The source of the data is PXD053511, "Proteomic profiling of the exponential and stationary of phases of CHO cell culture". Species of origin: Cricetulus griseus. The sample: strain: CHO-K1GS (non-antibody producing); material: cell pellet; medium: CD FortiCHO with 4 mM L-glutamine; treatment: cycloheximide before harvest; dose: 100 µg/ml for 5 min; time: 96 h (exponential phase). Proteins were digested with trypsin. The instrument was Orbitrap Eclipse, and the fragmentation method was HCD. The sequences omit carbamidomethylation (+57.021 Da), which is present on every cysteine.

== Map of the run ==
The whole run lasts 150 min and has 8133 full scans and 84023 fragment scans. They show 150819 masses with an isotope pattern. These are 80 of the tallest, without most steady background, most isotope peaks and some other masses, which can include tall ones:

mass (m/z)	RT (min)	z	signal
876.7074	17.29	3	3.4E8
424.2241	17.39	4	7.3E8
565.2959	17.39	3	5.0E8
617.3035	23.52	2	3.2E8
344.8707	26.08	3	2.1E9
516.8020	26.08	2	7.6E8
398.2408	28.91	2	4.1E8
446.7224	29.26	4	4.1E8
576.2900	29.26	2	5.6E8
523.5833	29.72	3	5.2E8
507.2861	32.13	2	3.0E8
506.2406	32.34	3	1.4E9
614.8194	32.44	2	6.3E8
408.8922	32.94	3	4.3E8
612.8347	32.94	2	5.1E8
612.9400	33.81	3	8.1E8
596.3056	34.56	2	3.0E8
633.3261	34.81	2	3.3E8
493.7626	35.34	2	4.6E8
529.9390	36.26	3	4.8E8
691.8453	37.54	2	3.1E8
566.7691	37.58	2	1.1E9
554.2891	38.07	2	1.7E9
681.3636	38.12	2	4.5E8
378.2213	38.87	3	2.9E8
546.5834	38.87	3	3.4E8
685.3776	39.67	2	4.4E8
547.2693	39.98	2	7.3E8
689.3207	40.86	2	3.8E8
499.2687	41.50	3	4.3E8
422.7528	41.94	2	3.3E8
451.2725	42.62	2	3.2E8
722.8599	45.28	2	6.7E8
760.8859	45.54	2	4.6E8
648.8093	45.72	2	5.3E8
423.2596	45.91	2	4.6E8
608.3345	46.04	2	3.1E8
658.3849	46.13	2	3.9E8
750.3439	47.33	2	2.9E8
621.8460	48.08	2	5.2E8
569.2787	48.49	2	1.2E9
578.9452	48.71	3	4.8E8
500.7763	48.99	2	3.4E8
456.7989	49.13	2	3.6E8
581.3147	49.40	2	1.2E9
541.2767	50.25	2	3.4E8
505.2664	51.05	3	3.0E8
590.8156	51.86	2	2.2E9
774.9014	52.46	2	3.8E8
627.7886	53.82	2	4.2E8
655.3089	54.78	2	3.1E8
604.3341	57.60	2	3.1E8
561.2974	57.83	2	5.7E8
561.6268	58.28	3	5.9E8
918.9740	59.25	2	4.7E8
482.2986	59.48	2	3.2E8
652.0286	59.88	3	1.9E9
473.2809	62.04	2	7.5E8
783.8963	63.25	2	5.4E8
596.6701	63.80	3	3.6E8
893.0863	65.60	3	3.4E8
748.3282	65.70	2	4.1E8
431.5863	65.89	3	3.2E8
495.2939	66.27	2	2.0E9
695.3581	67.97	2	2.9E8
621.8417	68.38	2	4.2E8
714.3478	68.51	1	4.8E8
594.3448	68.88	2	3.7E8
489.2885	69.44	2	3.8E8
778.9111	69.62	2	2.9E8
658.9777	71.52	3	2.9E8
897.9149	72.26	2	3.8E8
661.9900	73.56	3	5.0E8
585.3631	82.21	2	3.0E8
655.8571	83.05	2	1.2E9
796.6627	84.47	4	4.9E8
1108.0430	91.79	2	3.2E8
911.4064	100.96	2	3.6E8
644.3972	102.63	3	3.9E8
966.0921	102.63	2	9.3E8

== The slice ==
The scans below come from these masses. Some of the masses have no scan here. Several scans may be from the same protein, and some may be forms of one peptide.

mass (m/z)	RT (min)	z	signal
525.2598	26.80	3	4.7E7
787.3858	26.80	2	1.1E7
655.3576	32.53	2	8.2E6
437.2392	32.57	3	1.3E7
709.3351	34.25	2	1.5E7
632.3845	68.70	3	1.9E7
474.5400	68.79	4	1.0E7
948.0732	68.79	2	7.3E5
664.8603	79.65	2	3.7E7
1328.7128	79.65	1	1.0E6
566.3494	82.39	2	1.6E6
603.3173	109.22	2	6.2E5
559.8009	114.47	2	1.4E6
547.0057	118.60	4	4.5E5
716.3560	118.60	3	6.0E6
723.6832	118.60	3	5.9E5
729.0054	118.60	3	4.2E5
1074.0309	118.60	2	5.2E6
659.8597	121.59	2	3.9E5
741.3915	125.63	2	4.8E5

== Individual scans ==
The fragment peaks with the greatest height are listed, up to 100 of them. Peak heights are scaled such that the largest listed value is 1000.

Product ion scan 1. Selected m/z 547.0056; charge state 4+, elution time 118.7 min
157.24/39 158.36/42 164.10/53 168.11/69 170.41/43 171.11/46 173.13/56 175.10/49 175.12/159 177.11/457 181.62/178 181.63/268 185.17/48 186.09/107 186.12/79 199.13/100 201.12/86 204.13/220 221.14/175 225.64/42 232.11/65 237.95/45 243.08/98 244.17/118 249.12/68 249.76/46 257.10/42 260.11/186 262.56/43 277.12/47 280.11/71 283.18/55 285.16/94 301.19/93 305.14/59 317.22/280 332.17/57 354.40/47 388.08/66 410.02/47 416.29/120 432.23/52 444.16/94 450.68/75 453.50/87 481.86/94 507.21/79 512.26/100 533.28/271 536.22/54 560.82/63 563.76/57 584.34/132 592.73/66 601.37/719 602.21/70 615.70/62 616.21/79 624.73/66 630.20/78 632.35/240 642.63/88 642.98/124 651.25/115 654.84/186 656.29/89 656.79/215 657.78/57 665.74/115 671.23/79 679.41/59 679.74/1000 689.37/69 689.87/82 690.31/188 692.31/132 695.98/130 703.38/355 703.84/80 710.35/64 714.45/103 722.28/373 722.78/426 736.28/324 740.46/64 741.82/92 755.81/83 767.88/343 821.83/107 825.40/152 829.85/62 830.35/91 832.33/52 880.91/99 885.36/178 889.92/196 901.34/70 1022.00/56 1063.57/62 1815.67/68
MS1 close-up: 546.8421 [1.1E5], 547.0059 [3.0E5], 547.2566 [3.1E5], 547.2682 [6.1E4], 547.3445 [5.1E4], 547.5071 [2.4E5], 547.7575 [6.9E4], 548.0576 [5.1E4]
Assignments: 186.12: y2-H2O; 204.13: y2; 232.11: a2; 260.11: b2; 285.16: int. GQV; 301.19: y6^2; 317.22: y3; 416.29: y4; 536.22: b4; 584.34: y6-NH3; 601.37: y6; 651.25: b5; 654.84: y11^2; 710.35: y12-H2O^2; 714.45: y7; 767.88: y13^2; 825.40: y14^2; 880.91: y15-H2O^2; 889.92: y15^2
Suggested sequence: VCFEDPEWEQLIGQVLGK + a calcium ion in place of two protons (+37.947 Da) (site open) (90%)

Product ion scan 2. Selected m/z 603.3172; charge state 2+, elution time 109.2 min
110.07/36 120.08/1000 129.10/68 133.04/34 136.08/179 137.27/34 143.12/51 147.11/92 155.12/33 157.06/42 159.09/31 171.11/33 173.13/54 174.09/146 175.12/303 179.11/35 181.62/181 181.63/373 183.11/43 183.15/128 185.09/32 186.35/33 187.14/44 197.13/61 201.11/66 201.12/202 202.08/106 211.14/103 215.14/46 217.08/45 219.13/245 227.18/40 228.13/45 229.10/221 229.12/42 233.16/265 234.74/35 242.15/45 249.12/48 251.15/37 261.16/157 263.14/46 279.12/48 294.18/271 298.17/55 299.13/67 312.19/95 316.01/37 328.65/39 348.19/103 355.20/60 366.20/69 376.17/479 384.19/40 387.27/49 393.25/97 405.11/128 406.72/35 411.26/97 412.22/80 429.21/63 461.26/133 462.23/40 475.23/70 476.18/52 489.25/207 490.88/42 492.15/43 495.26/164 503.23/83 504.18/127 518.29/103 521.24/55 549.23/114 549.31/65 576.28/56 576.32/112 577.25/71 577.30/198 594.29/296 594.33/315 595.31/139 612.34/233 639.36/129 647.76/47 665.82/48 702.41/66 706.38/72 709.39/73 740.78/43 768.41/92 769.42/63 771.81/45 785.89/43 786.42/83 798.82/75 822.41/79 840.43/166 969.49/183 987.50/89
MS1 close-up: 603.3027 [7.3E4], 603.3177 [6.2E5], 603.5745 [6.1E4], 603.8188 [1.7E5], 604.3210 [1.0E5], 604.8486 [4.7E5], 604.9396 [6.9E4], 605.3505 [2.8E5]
Assignments: 120.08: immonium F; 174.09: a2; 201.12: y2-H2O; 202.08: b2; 219.13: y2; 294.18: int. PLT-H2O; 298.17: int. SPL; 299.13: b3; 312.19: int. PLT; 348.19: y3-H2O; 366.20: y3; 376.17: int. PMF; 411.26: int. PLTV; 412.22: b4; 429.21: int. TVPM; 475.23: int. VPMF; 489.25: int. PMFL; 495.26: b5-H2O; 594.29: y5; 594.33: b6-H2O; 595.31: b6-NH3; 612.34: b6; 709.39: b7; 822.41: b8-H2O; 840.43: b8; 969.49: b9-H2O; 987.50: b9
Suggested sequence: NSPLTVPMFLS (99%)

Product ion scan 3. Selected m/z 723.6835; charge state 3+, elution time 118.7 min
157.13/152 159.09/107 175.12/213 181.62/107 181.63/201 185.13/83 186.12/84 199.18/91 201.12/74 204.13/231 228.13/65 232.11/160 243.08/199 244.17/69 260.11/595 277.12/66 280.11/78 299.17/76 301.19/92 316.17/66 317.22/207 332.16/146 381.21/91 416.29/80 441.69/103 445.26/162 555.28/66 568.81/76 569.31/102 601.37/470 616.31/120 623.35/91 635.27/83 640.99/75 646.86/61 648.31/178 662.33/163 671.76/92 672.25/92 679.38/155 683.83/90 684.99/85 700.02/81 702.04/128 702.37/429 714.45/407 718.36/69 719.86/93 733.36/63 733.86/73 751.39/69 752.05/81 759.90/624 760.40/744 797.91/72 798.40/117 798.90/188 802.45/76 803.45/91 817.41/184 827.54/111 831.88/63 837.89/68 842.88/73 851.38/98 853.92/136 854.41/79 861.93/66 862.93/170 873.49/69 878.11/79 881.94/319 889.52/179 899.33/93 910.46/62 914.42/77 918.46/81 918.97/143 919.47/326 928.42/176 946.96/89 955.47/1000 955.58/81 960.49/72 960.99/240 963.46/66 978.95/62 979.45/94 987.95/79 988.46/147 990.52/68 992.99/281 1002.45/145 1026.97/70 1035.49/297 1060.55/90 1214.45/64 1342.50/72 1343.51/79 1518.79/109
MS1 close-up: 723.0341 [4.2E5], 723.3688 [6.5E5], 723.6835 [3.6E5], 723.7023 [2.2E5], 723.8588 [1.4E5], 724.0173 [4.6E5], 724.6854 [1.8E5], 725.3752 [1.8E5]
Relative to scan 1, the neutral mass is about 15.96 Da lighter. The peaks in common include that scan's b2, y2, y3, y4, y6, y6^2 and y7. Shifted by that mass, divided by the ion's charge: scan 1's y11^2 to 646.86, y13^2 to 759.90, y14^2 to 817.41, y15^2 to 881.94.
Assignments: 159.09: immonium W; 186.12: y2-H2O; 204.13: y2; 232.11: a2; 260.11: b2; 299.17: int. IGQ; 301.19: y6^2; 317.22: y3; 416.29: y4; 601.37: y6; 646.86: y11^2; 702.37: y12-H2O^2; 714.45: y7; 751.39: y13-NH3^2; 759.90: y13^2; 760.40: y13^2 13C; 817.41: y14^2; 827.54: y8; 881.94: y15^2; 946.96: y16-NH3^2; 955.47: y16^2; 1026.97: y17-NH3^2; 1035.49: y17^2; 1214.45: b9; 1342.50: b10; 1343.51: b10 13C; 1518.79: y13
Suggested sequence: VCFEDPEWEQLIGQVLGK with a sodium ion in place of a proton (+21.982 Da); the site is not settled (90%)

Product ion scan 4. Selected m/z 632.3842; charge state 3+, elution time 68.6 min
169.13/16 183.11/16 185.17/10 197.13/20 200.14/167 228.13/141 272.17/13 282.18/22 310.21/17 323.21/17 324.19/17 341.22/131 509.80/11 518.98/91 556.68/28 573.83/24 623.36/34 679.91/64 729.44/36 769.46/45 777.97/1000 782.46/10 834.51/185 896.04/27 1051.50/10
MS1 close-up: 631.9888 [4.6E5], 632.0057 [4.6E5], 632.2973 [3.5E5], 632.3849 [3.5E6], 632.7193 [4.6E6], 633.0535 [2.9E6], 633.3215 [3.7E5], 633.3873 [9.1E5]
Assignments: 169.13: int. PV-CO; 197.13: int. PV; 200.14: a2; 228.13: b2; 272.17: y2; 310.21: int. LPV; 323.21: b3-H2O; 324.19: b3-NH3; 341.22: b3; 509.80: y9^2; 518.98: y14^3; 556.68: y15^3; 573.83: y10^2; 623.36: y11^2; 679.91: y12^2; 729.44: y13^2; 769.46: y14-NH3^2; 777.97: y14^2; 782.46: y7; 834.51: y15^2
Suggested sequence: NLLPVLVQHVSGPLRPR (99%)

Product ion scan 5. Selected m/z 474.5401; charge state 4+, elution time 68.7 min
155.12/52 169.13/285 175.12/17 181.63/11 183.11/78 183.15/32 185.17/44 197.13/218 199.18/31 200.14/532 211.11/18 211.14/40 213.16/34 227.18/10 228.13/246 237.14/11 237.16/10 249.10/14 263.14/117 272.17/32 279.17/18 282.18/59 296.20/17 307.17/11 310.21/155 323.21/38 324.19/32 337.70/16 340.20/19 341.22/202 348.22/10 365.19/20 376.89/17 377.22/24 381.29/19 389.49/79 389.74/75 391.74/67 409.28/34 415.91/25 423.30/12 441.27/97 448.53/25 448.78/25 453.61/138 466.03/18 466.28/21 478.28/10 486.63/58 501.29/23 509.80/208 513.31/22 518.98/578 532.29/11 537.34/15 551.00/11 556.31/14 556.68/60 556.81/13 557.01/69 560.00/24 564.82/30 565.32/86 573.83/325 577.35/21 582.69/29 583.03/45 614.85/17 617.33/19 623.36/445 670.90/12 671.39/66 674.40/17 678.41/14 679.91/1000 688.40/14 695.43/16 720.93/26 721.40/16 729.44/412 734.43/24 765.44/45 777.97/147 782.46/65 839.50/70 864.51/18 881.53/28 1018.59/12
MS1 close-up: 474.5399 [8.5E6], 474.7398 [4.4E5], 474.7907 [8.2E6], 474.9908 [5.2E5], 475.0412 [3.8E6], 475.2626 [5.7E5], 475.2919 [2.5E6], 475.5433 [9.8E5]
Same neutral mass as scan 4, in a different charge state and at about the same time. Recurring here: scan 4's y9^2, y10^2, y11^2, y12^2, y13^2, y14^2, y14^3 and y15^3.
Assignments: 169.13: int. PV-CO; 175.12: y1; 183.15: int. LP-CO; 185.17: int. VL-CO; 197.13: int. PV; 199.18: int. LL-CO; 200.14: a2; 211.11: b2-NH3; 211.14: int. LP; 213.16: int. VL; 227.18: int. LL; 228.13: b2; 237.14: int. HV; 272.17: y2; 310.21: int. LPV; 323.21: b3-H2O; 324.19: b3-NH3; 340.20: y9^3; 341.22: b3; 348.22: y6^2; 365.19: int. VQH; 389.49: y14^4; 389.74: y14^4 13C; 391.74: y7^2; 409.28: int. PVLV; 415.91: y11^3; 423.30: int. LLPV; 441.27: y8^2; 453.61: y12^3; 478.28: int. LVQH; 486.63: y13^3; 501.29: y9-NH3^2; 509.80: y9^2; 518.98: y14^3; 537.34: b5; 556.68: y15^3; 557.01: y15^3 13C; 564.82: y10-H2O^2; 565.32: y10-NH3^2; 573.83: y10^2; 614.85: y11-NH3^2; 623.36: y11^2; 670.90: y12-H2O^2; 671.39: y12-NH3^2; 674.40: int. PVLVQH; 678.41: y6-NH3; 679.91: y12^2; 695.43: y6; 720.93: y13-NH3^2; 729.44: y13^2; 734.43: b14^2; 765.44: y7-NH3; 777.97: y14^2; 782.46: y7; 864.51: y8-NH3; 881.53: y8; 1018.59: y9
Suggested sequence: NLLPVLVQHVSGPLRPR (99%)

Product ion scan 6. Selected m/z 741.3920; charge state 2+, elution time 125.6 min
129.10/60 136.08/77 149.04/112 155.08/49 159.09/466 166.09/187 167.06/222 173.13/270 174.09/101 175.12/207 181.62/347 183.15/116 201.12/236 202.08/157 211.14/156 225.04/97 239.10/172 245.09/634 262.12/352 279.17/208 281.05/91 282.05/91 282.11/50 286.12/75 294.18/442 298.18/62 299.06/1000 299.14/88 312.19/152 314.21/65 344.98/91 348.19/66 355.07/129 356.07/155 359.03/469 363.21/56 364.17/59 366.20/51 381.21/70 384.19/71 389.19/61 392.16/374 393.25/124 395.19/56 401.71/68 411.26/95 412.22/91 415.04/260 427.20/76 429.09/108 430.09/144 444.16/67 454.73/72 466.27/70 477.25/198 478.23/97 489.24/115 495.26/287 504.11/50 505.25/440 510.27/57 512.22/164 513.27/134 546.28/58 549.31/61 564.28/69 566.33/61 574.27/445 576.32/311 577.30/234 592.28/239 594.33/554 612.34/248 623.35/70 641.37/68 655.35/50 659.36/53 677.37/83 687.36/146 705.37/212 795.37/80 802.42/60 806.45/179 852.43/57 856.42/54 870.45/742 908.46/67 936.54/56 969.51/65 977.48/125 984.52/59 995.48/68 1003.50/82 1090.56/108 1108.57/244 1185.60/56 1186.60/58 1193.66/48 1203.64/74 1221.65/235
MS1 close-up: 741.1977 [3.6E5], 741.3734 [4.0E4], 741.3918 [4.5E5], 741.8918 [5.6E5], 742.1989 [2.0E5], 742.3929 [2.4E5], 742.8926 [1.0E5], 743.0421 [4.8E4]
Relative to scan 2, this peptide measures about 276.15 Da heavier. Recurring here: scan 2's b2, b3, b4 and b6. Moved by the same mass: scan 2's y5 to 870.45 (y7 here).
Assignments: 166.09: y1; 174.09: a2; 202.08: b2; 279.17: y2; 282.11: b3-NH3; 294.18: int. PLT-H2O; 298.18: int. SPL; 299.14: b3; 312.19: int. PLT; 314.21: int. LTV; 348.19: y3-H2O; 366.20: y3; 392.16: int. PM[Oxidation]F; 395.19: b4-NH3; 411.26: int. PLTV; 412.22: b4; 495.26: b5-H2O; 505.25: int. PM[Oxidation]FL; 513.27: b5; 592.28: int. PM[Oxidation]FLS; 594.33: b6-H2O; 612.34: b6; 655.35: int. PLTVPM[Oxidation]; 705.37: int. PM[Oxidation]FLSL; 806.45: y7-CH4SO; 852.43: y7-H2O; 856.42: b8; 870.45: y7; 969.51: y8; 1003.50: b9; 1185.60: b11-H2O; 1186.60: b11-H2O 13C
Suggested sequence: NSPLTVPM[Oxidation]FLSLF (80%); NSPLTVP[Oxidation]MFLSLF (15%)
Too few site-determining ions to place the modification firmly.

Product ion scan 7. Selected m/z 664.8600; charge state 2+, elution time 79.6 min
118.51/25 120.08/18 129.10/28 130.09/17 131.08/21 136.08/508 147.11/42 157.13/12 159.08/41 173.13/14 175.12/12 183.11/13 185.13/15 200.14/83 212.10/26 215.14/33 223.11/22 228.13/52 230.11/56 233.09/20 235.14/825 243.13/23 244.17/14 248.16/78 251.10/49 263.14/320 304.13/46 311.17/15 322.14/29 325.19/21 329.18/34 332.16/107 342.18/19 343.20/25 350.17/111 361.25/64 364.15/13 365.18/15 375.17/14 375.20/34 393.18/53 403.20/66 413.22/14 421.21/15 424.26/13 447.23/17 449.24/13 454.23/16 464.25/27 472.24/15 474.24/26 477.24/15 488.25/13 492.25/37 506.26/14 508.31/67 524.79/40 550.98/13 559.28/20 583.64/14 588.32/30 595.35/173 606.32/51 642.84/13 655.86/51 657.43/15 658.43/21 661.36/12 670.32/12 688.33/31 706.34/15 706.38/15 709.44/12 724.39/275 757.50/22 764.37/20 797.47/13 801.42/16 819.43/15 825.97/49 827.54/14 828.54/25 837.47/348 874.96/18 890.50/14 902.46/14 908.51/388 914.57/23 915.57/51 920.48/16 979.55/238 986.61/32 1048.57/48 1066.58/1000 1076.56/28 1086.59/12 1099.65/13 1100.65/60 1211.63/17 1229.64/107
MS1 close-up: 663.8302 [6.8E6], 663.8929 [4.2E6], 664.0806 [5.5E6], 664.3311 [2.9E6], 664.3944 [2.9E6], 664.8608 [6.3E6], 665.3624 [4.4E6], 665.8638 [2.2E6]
Assignments: 120.08: immonium F; 129.10: y1-H2O; 130.09: y1-NH3; 131.08: int. SA-CO; 136.08: immonium Y; 147.11: y1; 157.13: int. AL-CO; 159.08: int. SA; 185.13: int. AL; 212.10: int. SAA-H2O; 215.14: int. LT; 223.11: int. YS-CO; 230.11: int. SAA; 233.09: int. YS-H2O; 235.14: a2; 243.13: int. LE; 248.16: y2; 251.10: int. YS; 263.14: b2; 304.13: int. YSA-H2O; 322.14: int. YSA; 332.16: b3-H2O; 343.20: int. SAAL; 350.17: b3; 361.25: y3; 364.15: int. ESF; 393.18: int. YSAA; 403.20: b4-H2O; 421.21: b4; 449.24: int. SFLT; 464.25: a5; 474.24: b5-H2O; 477.24: int. LESF; 492.25: b5; 508.31: y4; 524.79: y10-H2O^2; 595.35: y5; 606.32: y11-H2O^2; 655.86: prec-H2O^2; 706.38: y6-H2O; 724.39: y6; 837.47: y7; 890.50: y8-H2O; 908.51: y8; 979.55: y9; 1048.57: y10-H2O; 1066.58: y10; 1211.63: y11-H2O; 1229.64: y11
Suggested sequence: VYSAALESFLTK (99%)
Another precursor seems to contribute: NLNASAVIQGLVK [z=2] - 228.13: b2; 342.18: b3; 413.22: b4; 657.43: y6; 827.54: y8; 914.57: y9; 1099.65: y11

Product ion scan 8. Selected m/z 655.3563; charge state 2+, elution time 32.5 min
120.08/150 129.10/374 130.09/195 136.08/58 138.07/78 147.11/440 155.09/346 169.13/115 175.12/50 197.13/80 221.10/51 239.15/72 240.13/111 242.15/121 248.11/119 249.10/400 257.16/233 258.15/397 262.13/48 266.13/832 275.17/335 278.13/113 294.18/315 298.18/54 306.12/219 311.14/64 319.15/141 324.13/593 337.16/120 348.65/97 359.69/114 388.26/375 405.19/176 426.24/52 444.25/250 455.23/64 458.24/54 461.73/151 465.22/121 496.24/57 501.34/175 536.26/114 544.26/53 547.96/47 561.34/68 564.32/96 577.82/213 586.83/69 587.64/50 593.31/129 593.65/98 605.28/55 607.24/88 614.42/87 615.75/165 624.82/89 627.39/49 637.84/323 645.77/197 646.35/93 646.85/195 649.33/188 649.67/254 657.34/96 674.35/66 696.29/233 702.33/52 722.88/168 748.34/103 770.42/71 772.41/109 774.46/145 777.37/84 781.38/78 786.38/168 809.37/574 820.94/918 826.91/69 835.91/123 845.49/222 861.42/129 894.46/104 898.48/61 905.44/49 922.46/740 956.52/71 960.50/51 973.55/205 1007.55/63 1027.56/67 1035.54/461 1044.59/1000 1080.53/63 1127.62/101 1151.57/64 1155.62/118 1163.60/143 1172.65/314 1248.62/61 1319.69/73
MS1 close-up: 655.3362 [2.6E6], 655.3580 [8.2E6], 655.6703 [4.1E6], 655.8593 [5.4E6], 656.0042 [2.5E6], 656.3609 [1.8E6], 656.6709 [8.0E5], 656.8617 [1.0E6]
Assignments: 129.10: y1-H2O; 130.09: y1-NH3; 147.11: y1; 242.15: int. LQ; 248.11: b2-H2O; 249.10: b2-NH3; 257.16: y2-H2O; 258.15: y2-NH3; 266.13: b2; 275.17: y2; 319.15: b3-H2O; 337.16: b3; 348.65: b6^2; 388.26: y3; 405.19: b7^2; 458.24: int. ACLL; 461.73: b8^2; 465.22: b4; 501.34: y4; 536.26: b5; 586.83: y10^2; 614.42: y5; 646.35: prec-H2O^2; 646.85: prec-NH3^2; 696.29: b6; 774.46: y6; 781.38: a7; 809.37: b7; 845.49: y7; 894.46: a8; 905.44: b8-NH3; 922.46: b8; 956.52: y8-NH3; 973.55: y8; 1007.55: a9; 1027.56: y9-NH3; 1035.54: b9; 1044.59: y9; 1155.62: y10-NH3; 1163.60: b10; 1172.65: y10
Suggested sequence: HQAQACLLLQK (99%)

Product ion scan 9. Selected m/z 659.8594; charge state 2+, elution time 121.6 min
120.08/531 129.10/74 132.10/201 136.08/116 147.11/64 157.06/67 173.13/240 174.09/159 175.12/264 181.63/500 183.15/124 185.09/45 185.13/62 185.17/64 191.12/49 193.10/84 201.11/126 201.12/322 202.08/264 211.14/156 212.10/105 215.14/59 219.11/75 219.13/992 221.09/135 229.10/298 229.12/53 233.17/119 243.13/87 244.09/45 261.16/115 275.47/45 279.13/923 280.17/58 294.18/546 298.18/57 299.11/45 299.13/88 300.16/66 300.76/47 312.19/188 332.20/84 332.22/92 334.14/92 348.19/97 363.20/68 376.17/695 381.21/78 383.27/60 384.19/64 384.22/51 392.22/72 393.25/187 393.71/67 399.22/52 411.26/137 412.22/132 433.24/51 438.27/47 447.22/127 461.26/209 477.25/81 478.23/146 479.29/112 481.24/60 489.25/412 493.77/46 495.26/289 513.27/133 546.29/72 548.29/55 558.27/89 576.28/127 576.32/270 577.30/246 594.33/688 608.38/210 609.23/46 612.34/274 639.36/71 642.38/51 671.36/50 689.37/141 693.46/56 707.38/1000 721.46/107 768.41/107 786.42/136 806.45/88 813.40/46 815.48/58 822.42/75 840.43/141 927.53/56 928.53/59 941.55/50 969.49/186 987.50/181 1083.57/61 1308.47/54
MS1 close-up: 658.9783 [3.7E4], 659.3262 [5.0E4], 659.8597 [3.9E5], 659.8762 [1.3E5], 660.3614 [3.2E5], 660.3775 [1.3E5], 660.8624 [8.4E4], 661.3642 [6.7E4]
Against scan 2, this peptide measures about 113.08 Da heavier. The peaks in common include that scan's b2, b3, b4, b6, b8 and b9. Shifted by that mass: that scan's y2 to 332.22 (y3 here), y3 to 479.29 (y4 here), y5 to 707.38 (y6 here).
Assignments: 120.08: immonium F; 132.10: y1; 174.09: a2; 201.12: y2-H2O; 202.08: b2; 219.13: y2; 280.17: int. SPL-H2O; 294.18: int. PLT-H2O; 298.18: int. SPL; 299.13: b3; 312.19: int. PLT; 332.22: y3; 348.19: int. FLS; 376.17: int. PMF; 384.22: a4; 399.22: int. SPLT; 411.26: int. PLTV; 412.22: b4; 479.29: y4; 489.25: int. PMFL; 495.26: b5-H2O; 513.27: b5; 594.33: b6-H2O; 612.34: b6; 639.36: int. PLTVPM; 689.37: y6-H2O; 707.38: y6; 806.45: y7; 822.42: b8-H2O; 840.43: b8; 969.49: b9-H2O; 987.50: b9
Suggested sequence: NSPLTVPMFLSL (99%)

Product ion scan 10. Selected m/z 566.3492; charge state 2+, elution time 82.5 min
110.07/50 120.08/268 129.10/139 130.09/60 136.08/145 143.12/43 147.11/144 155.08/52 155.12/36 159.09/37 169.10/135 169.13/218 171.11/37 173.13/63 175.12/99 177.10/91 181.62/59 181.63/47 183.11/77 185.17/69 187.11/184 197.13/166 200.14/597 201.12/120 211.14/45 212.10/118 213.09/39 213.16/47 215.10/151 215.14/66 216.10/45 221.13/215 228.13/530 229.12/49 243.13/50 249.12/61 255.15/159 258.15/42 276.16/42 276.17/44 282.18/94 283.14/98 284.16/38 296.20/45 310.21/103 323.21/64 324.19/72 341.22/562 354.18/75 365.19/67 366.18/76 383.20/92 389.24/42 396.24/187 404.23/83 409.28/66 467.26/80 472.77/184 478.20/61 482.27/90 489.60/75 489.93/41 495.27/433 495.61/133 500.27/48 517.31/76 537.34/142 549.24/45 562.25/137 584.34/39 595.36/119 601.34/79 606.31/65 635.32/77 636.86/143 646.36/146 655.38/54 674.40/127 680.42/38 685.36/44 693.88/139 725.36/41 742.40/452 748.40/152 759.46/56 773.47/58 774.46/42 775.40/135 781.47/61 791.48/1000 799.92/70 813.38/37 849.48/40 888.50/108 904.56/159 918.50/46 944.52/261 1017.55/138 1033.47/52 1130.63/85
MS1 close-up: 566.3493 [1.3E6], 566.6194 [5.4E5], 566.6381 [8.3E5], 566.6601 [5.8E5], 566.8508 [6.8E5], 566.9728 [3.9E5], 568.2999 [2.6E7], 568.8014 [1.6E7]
Against scan 4, this peptide measures about 763.45 Da lighter. Shared peaks include scan 4's b2 and b3. Moved by the same mass, divided by the ion's charge: that scan's y14^2 to 396.24 (y7^2 here).
Assignments: 110.07: immonium H; 200.14: a2; 228.13: b2; 255.15: y2; 310.21: int. LPV; 323.21: b3-H2O; 324.19: b3-NH3; 341.22: b3; 365.19: y3-H2O; 366.18: y3-NH3; 383.20: y3; 396.24: y7^2; 409.28: int. PVLV; 482.27: y4; 537.34: b5; 595.36: y5; 674.40: int. PVLVQH; 774.46: y7-NH3; 791.48: y7; 904.56: y8
Suggested sequence: NLLPVLVQHV (99%)

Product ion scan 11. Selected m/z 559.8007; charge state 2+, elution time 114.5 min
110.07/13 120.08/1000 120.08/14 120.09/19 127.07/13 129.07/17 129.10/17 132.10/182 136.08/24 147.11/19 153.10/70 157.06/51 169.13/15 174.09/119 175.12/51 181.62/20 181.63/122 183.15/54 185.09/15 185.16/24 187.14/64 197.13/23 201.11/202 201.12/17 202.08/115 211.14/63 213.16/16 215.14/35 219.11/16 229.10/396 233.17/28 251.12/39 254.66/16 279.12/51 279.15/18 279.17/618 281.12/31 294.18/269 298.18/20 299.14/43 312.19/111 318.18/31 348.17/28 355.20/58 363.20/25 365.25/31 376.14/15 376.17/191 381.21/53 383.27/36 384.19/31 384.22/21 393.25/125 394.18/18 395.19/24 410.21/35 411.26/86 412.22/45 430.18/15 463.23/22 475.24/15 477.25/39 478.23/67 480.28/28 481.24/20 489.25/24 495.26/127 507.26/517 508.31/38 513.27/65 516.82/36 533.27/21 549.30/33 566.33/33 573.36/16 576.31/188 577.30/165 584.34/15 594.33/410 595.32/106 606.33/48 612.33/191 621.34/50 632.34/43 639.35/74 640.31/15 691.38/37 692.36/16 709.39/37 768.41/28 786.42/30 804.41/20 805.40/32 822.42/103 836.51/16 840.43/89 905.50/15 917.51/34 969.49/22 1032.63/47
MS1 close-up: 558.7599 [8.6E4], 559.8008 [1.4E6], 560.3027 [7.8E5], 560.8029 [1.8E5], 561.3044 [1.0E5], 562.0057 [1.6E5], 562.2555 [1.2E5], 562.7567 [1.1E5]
Compared with scan 2, the neutral mass is about 87.03 Da lighter. Shared peaks include scan 2's b2, b3, b4, b6, b7 and b8. Shifted by that mass: scan 2's y2 to 132.10 (y1 here), y3 to 279.17 (y2 here), y5 to 507.26 (y4 here).
Assignments: 120.08: immonium F; 132.10: y1; 169.13: int. VP-CO; 174.09: a2; 183.15: int. PL-CO; 185.09: int. SP; 187.14: int. LT-CO; 197.13: int. VP; 201.11: int. PM-CO; 201.12: int. TV; 202.08: b2; 211.14: int. PL; 215.14: int. LT; 229.10: int. PM; 251.12: int. MF-CO; 279.12: int. MF; 279.17: y2; 281.12: b3-H2O; 294.18: int. PLT-H2O; 298.18: int. SPL; 299.14: b3; 312.19: int. PLT; 376.17: int. PMF; 384.22: a4; 395.19: b4-NH3; 410.21: y3; 411.26: int. PLTV; 412.22: b4; 475.24: int. VPMF; 489.25: y4-H2O; 495.26: b5-H2O; 507.26: y4; 508.31: int. PLTVP; 513.27: b5; 584.34: a6; 594.33: b6-H2O; 606.33: y5; 612.33: b6; 639.35: int. PLTVPM; 691.38: b7-H2O; 692.36: b7-NH3; 709.39: b7; 822.42: b8-H2O; 840.43: b8; 917.51: y8; 969.49: b9-H2O
Suggested sequence: NSPLTVPMFL (99%)

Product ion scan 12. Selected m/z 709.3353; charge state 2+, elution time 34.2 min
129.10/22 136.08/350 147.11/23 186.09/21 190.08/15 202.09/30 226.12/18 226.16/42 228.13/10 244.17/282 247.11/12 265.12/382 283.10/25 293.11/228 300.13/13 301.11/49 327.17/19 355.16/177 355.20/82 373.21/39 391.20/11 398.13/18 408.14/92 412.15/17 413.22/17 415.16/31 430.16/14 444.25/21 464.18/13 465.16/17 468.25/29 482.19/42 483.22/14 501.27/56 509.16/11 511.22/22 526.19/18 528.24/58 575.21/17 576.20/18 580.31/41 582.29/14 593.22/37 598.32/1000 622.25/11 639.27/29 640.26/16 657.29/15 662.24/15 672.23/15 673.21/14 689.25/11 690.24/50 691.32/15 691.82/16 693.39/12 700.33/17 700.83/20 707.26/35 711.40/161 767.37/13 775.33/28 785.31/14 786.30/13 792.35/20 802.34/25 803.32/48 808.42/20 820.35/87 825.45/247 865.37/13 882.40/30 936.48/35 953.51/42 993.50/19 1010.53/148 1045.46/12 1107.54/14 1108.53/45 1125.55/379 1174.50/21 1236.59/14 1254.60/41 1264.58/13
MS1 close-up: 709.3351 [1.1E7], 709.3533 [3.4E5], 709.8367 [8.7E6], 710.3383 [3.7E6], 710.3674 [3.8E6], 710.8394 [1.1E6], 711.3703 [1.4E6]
Assignments: 129.10: y1-H2O; 136.08: immonium Y; 147.11: y1; 186.09: int. GQ; 226.12: int. PGA; 226.16: y2-H2O; 228.13: int. NL; 244.17: y2; 265.12: a2; 293.11: b2; 300.13: int. GQN; 301.11: int. DGQ; 355.16: int. PGAE; 355.20: y3-H2O; 373.21: y3; 408.14: b3; 413.22: int. GQNL; 415.16: int. DGQN; 430.16: int. EDGQ; 444.25: y4; 465.16: b4; 468.25: y9-H2O^2; 501.27: y5; 575.21: b5-H2O; 576.20: b5-NH3; 580.31: y6-H2O; 593.22: b5; 598.32: y6; 689.25: b6-H2O; 690.24: b6-NH3; 693.39: y7-H2O; 700.33: prec-H2O^2; 700.83: prec-NH3^2; 707.26: b6; 711.40: y7; 792.35: a7; 802.34: b7-H2O; 803.32: b7-NH3; 808.42: y8-NH3; 820.35: b7; 825.45: y8; 936.48: y9-NH3; 953.51: y9; 993.50: y10-NH3; 1010.53: y10; 1045.46: b10; 1107.54: y11-H2O; 1108.53: y11-NH3; 1125.55: y11; 1174.50: b11; 1236.59: y12-H2O; 1254.60: y12
Suggested sequence: YEDGQNLPGAEPK (99%)

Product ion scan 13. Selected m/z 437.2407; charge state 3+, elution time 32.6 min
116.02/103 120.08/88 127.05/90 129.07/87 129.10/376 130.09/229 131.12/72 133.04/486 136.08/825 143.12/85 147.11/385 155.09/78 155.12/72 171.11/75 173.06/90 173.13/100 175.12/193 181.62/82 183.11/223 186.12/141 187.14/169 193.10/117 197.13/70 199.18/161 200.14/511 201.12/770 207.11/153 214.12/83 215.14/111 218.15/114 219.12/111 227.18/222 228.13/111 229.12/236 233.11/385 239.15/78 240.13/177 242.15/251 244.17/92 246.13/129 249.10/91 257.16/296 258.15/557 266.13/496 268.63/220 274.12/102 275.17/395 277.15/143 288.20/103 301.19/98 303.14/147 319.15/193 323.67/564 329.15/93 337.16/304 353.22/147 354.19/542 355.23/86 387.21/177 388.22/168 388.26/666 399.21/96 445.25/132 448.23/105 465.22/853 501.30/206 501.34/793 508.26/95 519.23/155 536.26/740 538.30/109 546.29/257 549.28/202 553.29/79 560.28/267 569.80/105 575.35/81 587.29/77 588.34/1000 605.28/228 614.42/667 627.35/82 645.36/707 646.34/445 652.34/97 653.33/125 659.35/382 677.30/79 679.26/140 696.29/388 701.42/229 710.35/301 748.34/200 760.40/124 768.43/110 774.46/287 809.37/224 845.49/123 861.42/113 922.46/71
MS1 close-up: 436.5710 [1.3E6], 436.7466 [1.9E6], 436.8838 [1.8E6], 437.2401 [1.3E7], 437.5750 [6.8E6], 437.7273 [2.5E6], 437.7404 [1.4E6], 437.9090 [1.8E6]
Same neutral mass as scan 8, at another charge and at about the same time. Shared peaks include scan 8's b8, y1, y2, y3, y4, y5, y6 and y7.
Assignments: 129.10: y1-H2O; 130.09: y1-NH3; 133.04: immonium C(cam); 147.11: y1; 233.11: b4^2; 249.10: b2-NH3; 257.16: y2-H2O; 258.15: y2-NH3; 266.13: b2; 268.63: b5^2; 275.17: y2; 319.15: b3-H2O; 337.16: b3; 355.23: int. LLQ; 387.21: int. CLL; 388.26: y3; 465.22: b4; 501.34: y4; 508.26: a5; 519.23: b5-NH3; 536.26: b5; 614.42: y5; 679.26: b6-NH3; 696.29: b6; 774.46: y6; 809.37: b7; 845.49: y7; 922.46: b8
Suggested sequence: HQAQACLLLQK (99%)
Another precursor seems to contribute: GDISISGPK [z=2] - 173.06: b2; 244.17: y2; 301.19: y3; 388.22: y4; 501.30: y5; 588.34: y6; 701.42: y7

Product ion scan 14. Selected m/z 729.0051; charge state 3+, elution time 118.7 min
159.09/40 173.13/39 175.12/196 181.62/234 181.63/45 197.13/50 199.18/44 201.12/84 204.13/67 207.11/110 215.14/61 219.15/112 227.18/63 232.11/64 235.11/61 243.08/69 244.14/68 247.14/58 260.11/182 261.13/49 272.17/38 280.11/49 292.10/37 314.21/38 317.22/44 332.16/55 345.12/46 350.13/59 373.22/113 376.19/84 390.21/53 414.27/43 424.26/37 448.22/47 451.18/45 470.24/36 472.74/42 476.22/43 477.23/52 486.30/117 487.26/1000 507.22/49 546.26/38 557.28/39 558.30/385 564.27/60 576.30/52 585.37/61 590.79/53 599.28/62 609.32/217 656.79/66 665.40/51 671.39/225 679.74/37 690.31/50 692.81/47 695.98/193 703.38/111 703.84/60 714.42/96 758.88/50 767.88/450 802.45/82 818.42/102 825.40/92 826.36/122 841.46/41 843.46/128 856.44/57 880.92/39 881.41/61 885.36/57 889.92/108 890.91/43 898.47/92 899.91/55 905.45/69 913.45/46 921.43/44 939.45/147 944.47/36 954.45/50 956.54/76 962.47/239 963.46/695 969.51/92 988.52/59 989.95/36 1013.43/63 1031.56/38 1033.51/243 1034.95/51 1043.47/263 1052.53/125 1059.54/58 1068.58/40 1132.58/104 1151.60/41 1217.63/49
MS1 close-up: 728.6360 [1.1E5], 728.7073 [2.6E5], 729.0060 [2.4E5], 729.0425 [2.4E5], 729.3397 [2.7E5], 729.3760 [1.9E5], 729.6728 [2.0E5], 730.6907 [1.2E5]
Assignments: 159.09: immonium W; 204.13: y2; 232.11: a2; 260.11: b2; 317.22: y3; 414.27: y8^2; 557.28: int. WEQL; 695.98: y17^3; 758.88: y13-H2O^2; 767.88: y13^2; 825.40: y14^2; 880.92: y15-H2O^2; 881.41: y15-NH3^2; 889.92: y15^2; 954.45: y16-H2O^2; 963.46: y16^2; 1034.95: y17-NH3^2; 1043.47: y17^2
Suggested sequence: VCFEDPEWEQLIGQVLGK + a calcium ion in place of two protons (+37.947 Da) (site open) (40%)

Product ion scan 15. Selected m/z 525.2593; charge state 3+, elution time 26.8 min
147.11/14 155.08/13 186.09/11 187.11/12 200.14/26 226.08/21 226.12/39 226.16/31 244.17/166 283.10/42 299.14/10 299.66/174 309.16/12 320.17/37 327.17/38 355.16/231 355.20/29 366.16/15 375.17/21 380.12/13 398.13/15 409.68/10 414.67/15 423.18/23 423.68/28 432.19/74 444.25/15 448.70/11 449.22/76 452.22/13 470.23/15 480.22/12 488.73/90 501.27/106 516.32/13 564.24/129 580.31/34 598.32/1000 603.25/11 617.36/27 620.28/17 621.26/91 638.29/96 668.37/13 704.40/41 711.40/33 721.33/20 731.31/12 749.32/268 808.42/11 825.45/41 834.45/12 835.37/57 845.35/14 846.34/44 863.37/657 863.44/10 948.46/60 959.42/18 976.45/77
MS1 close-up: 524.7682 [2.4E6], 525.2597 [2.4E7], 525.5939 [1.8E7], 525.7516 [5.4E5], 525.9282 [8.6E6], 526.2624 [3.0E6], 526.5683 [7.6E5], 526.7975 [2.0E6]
Relative to scan 12, the neutral mass is about 156.10 Da heavier. Shared peaks include that scan's y1, y2, y4, y5, y6, y7 and y8. Shifted by that mass: that scan's b2 to 449.22 (b3 here), b3 to 564.24 (b4 here), b4 to 621.26 (b5 here), b5 to 749.32 (b6 here), b6 to 863.37 (b7 here).
Assignments: 147.11: y1; 155.08: int. PG; 186.09: int. GQ; 187.11: y3^2; 226.12: int. PGA; 226.16: y2-H2O; 244.17: y2; 299.66: y6^2; 320.17: b2; 355.16: int. PGAE; 355.20: y3-H2O; 366.16: b6-H2O^2; 375.17: b6^2; 423.18: b7-H2O^2; 423.68: b7-NH3^2; 432.19: b7^2; 444.25: y4; 449.22: b3; 452.22: int. PGAEP; 480.22: b8-NH3^2; 488.73: b8^2; 501.27: y5; 564.24: b4; 580.31: y6-H2O; 598.32: y6; 603.25: b5-H2O; 621.26: b5; 711.40: y7; 721.33: a6; 731.31: b6-H2O; 749.32: b6; 808.42: y8-NH3; 825.45: y8; 835.37: a7; 845.35: b7-H2O; 846.34: b7-NH3; 863.37: b7; 948.46: a8; 959.42: b8-NH3; 976.45: b8
Suggested sequence: RYEDGQNLPGAEPK (99%)

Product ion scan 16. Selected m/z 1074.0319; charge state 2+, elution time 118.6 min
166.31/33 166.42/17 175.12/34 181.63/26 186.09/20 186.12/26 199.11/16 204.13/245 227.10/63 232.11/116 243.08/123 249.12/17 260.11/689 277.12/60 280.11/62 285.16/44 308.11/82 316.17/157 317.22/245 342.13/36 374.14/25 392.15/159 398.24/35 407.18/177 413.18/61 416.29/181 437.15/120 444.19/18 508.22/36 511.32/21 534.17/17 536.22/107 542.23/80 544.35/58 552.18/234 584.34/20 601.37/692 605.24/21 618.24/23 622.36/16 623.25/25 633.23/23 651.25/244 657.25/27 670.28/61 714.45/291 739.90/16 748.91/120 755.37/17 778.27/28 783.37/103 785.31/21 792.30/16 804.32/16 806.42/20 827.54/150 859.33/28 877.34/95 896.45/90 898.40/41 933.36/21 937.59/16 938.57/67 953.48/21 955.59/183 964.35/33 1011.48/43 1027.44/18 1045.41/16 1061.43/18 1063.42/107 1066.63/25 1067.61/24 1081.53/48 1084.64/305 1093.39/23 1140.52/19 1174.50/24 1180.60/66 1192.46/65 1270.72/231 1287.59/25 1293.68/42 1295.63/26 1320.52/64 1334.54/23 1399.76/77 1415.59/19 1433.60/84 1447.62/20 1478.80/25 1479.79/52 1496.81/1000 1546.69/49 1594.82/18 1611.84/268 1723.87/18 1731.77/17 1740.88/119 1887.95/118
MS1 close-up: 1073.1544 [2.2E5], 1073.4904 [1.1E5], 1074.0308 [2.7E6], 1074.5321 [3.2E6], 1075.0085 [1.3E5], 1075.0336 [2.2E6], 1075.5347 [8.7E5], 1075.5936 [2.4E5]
Against scan 3, this peptide measures about 21.98 Da lighter. The peaks in common include that scan's b2, y2, y3, y4, y6, y7 and y8. Moved by the same mass, divided by the ion's charge: that scan's b9 to 1192.46, b10 to 1320.52, y13 to 1496.81, y13^2 to 748.91, y14^2 to 806.42.
Assignments: 186.09: int. GQ; 186.12: y2-H2O; 199.11: int. PE-CO; 204.13: y2; 227.10: int. PE; 232.11: a2; 249.12: int. FE-CO; 260.11: b2; 277.12: int. FE; 280.11: int. CF-CO; 285.16: int. GQV; 308.11: int. CF; 317.22: y3; 342.13: int. EDP; 374.14: int. FED-H2O; 392.15: int. FED; 398.24: int. IGQV; 407.18: b3; 413.18: int. PEW; 416.29: y4; 437.15: int. CFE; 444.19: int. WEQ; 508.22: a4; 536.22: b4; 542.23: int. PEWE; 544.35: y5; 552.18: int. CFED; 584.34: y6-NH3; 601.37: y6; 623.25: a5; 633.23: b5-H2O; 651.25: b5; 670.28: int. PEWEQ; 714.45: y7; 739.90: y13-H2O^2; 748.91: y13^2; 783.37: int. PEWEQL; 806.42: y14^2; 827.54: y8; 859.33: b7-H2O; 877.34: b7; 938.57: y9-NH3; 955.59: y9; 1045.41: b8-H2O; 1063.42: b8; 1066.63: y10-H2O; 1067.61: y10-NH3; 1084.64: y10; 1192.46: b9; 1270.72: y11; 1320.52: b10; 1399.76: y12; 1415.59: b11-H2O; 1433.60: b11; 1478.80: y13-H2O; 1479.79: y13-NH3; 1496.81: y13; 1546.69: b12; 1594.82: y14-NH3; 1611.84: y14; 1723.87: y15-NH3; 1731.77: b14; 1740.88: y15; 1887.95: y16
Suggested sequence: VCFEDPEWEQLIGQVLGK (99%)

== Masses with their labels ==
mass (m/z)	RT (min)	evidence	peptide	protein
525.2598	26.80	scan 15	RYEDGQNLPGAEPK	Mybbp1a
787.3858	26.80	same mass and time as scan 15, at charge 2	RYEDGQNLPGAEPK	Mybbp1a
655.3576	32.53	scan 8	HQAQACLLLQK	Mybbp1a
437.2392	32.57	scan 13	HQAQACLLLQK	Mybbp1a
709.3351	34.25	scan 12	YEDGQNLPGAEPK	Mybbp1a
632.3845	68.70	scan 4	NLLPVLVQHVSGPLRPR	Mybbp1a
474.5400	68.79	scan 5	NLLPVLVQHVSGPLRPR	Mybbp1a
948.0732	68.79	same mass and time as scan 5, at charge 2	NLLPVLVQHVSGPLRPR	Mybbp1a
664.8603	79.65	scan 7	VYSAALESFLTK	Mybbp1a
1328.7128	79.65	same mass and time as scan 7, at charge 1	VYSAALESFLTK	Mybbp1a
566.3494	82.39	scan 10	NLLPVLVQHV	Mybbp1a
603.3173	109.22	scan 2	NSPLTVPMFLS	Mybbp1a
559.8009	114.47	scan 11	NSPLTVPMFL	Mybbp1a
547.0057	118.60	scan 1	VCFEDPEWEQLIGQVLGK plus a calcium ion in place of two protons (+37.947 Da), site not determined	Mybbp1a
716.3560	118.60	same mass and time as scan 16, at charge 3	VCFEDPEWEQLIGQVLGK	Mybbp1a
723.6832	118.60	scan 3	VCFEDPEWEQLIGQVLGK with a sodium ion in place of a proton (+21.982 Da) (unlocalised)	Mybbp1a
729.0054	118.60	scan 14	VCFEDPEWEQLIGQVLGK and a calcium ion in place of two protons (+37.947 Da), position not fixed by the fragments (only a guess)	Mybbp1a, if the peptide is right
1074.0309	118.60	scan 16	VCFEDPEWEQLIGQVLGK	Mybbp1a
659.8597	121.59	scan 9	NSPLTVPMFLSL	Mybbp1a
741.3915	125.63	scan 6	NSPLTVPM[Oxidation]FLSLF (site uncertain)	Mybbp1a

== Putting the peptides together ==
- Scans 1, 2, 3, 4, 5, 6, 7, 8, 9, 10, 11, 12, 13, 15 and 16: 11 peptides of Myb-binding protein 1A isoform X3 (Mybbp1a, A0A9J7GDD4). These scans cover residues 942-955, 977-988, 990-1002, 1011-1038 and 1047-1064 of its 1347 residues. Scan 14 may belong here too.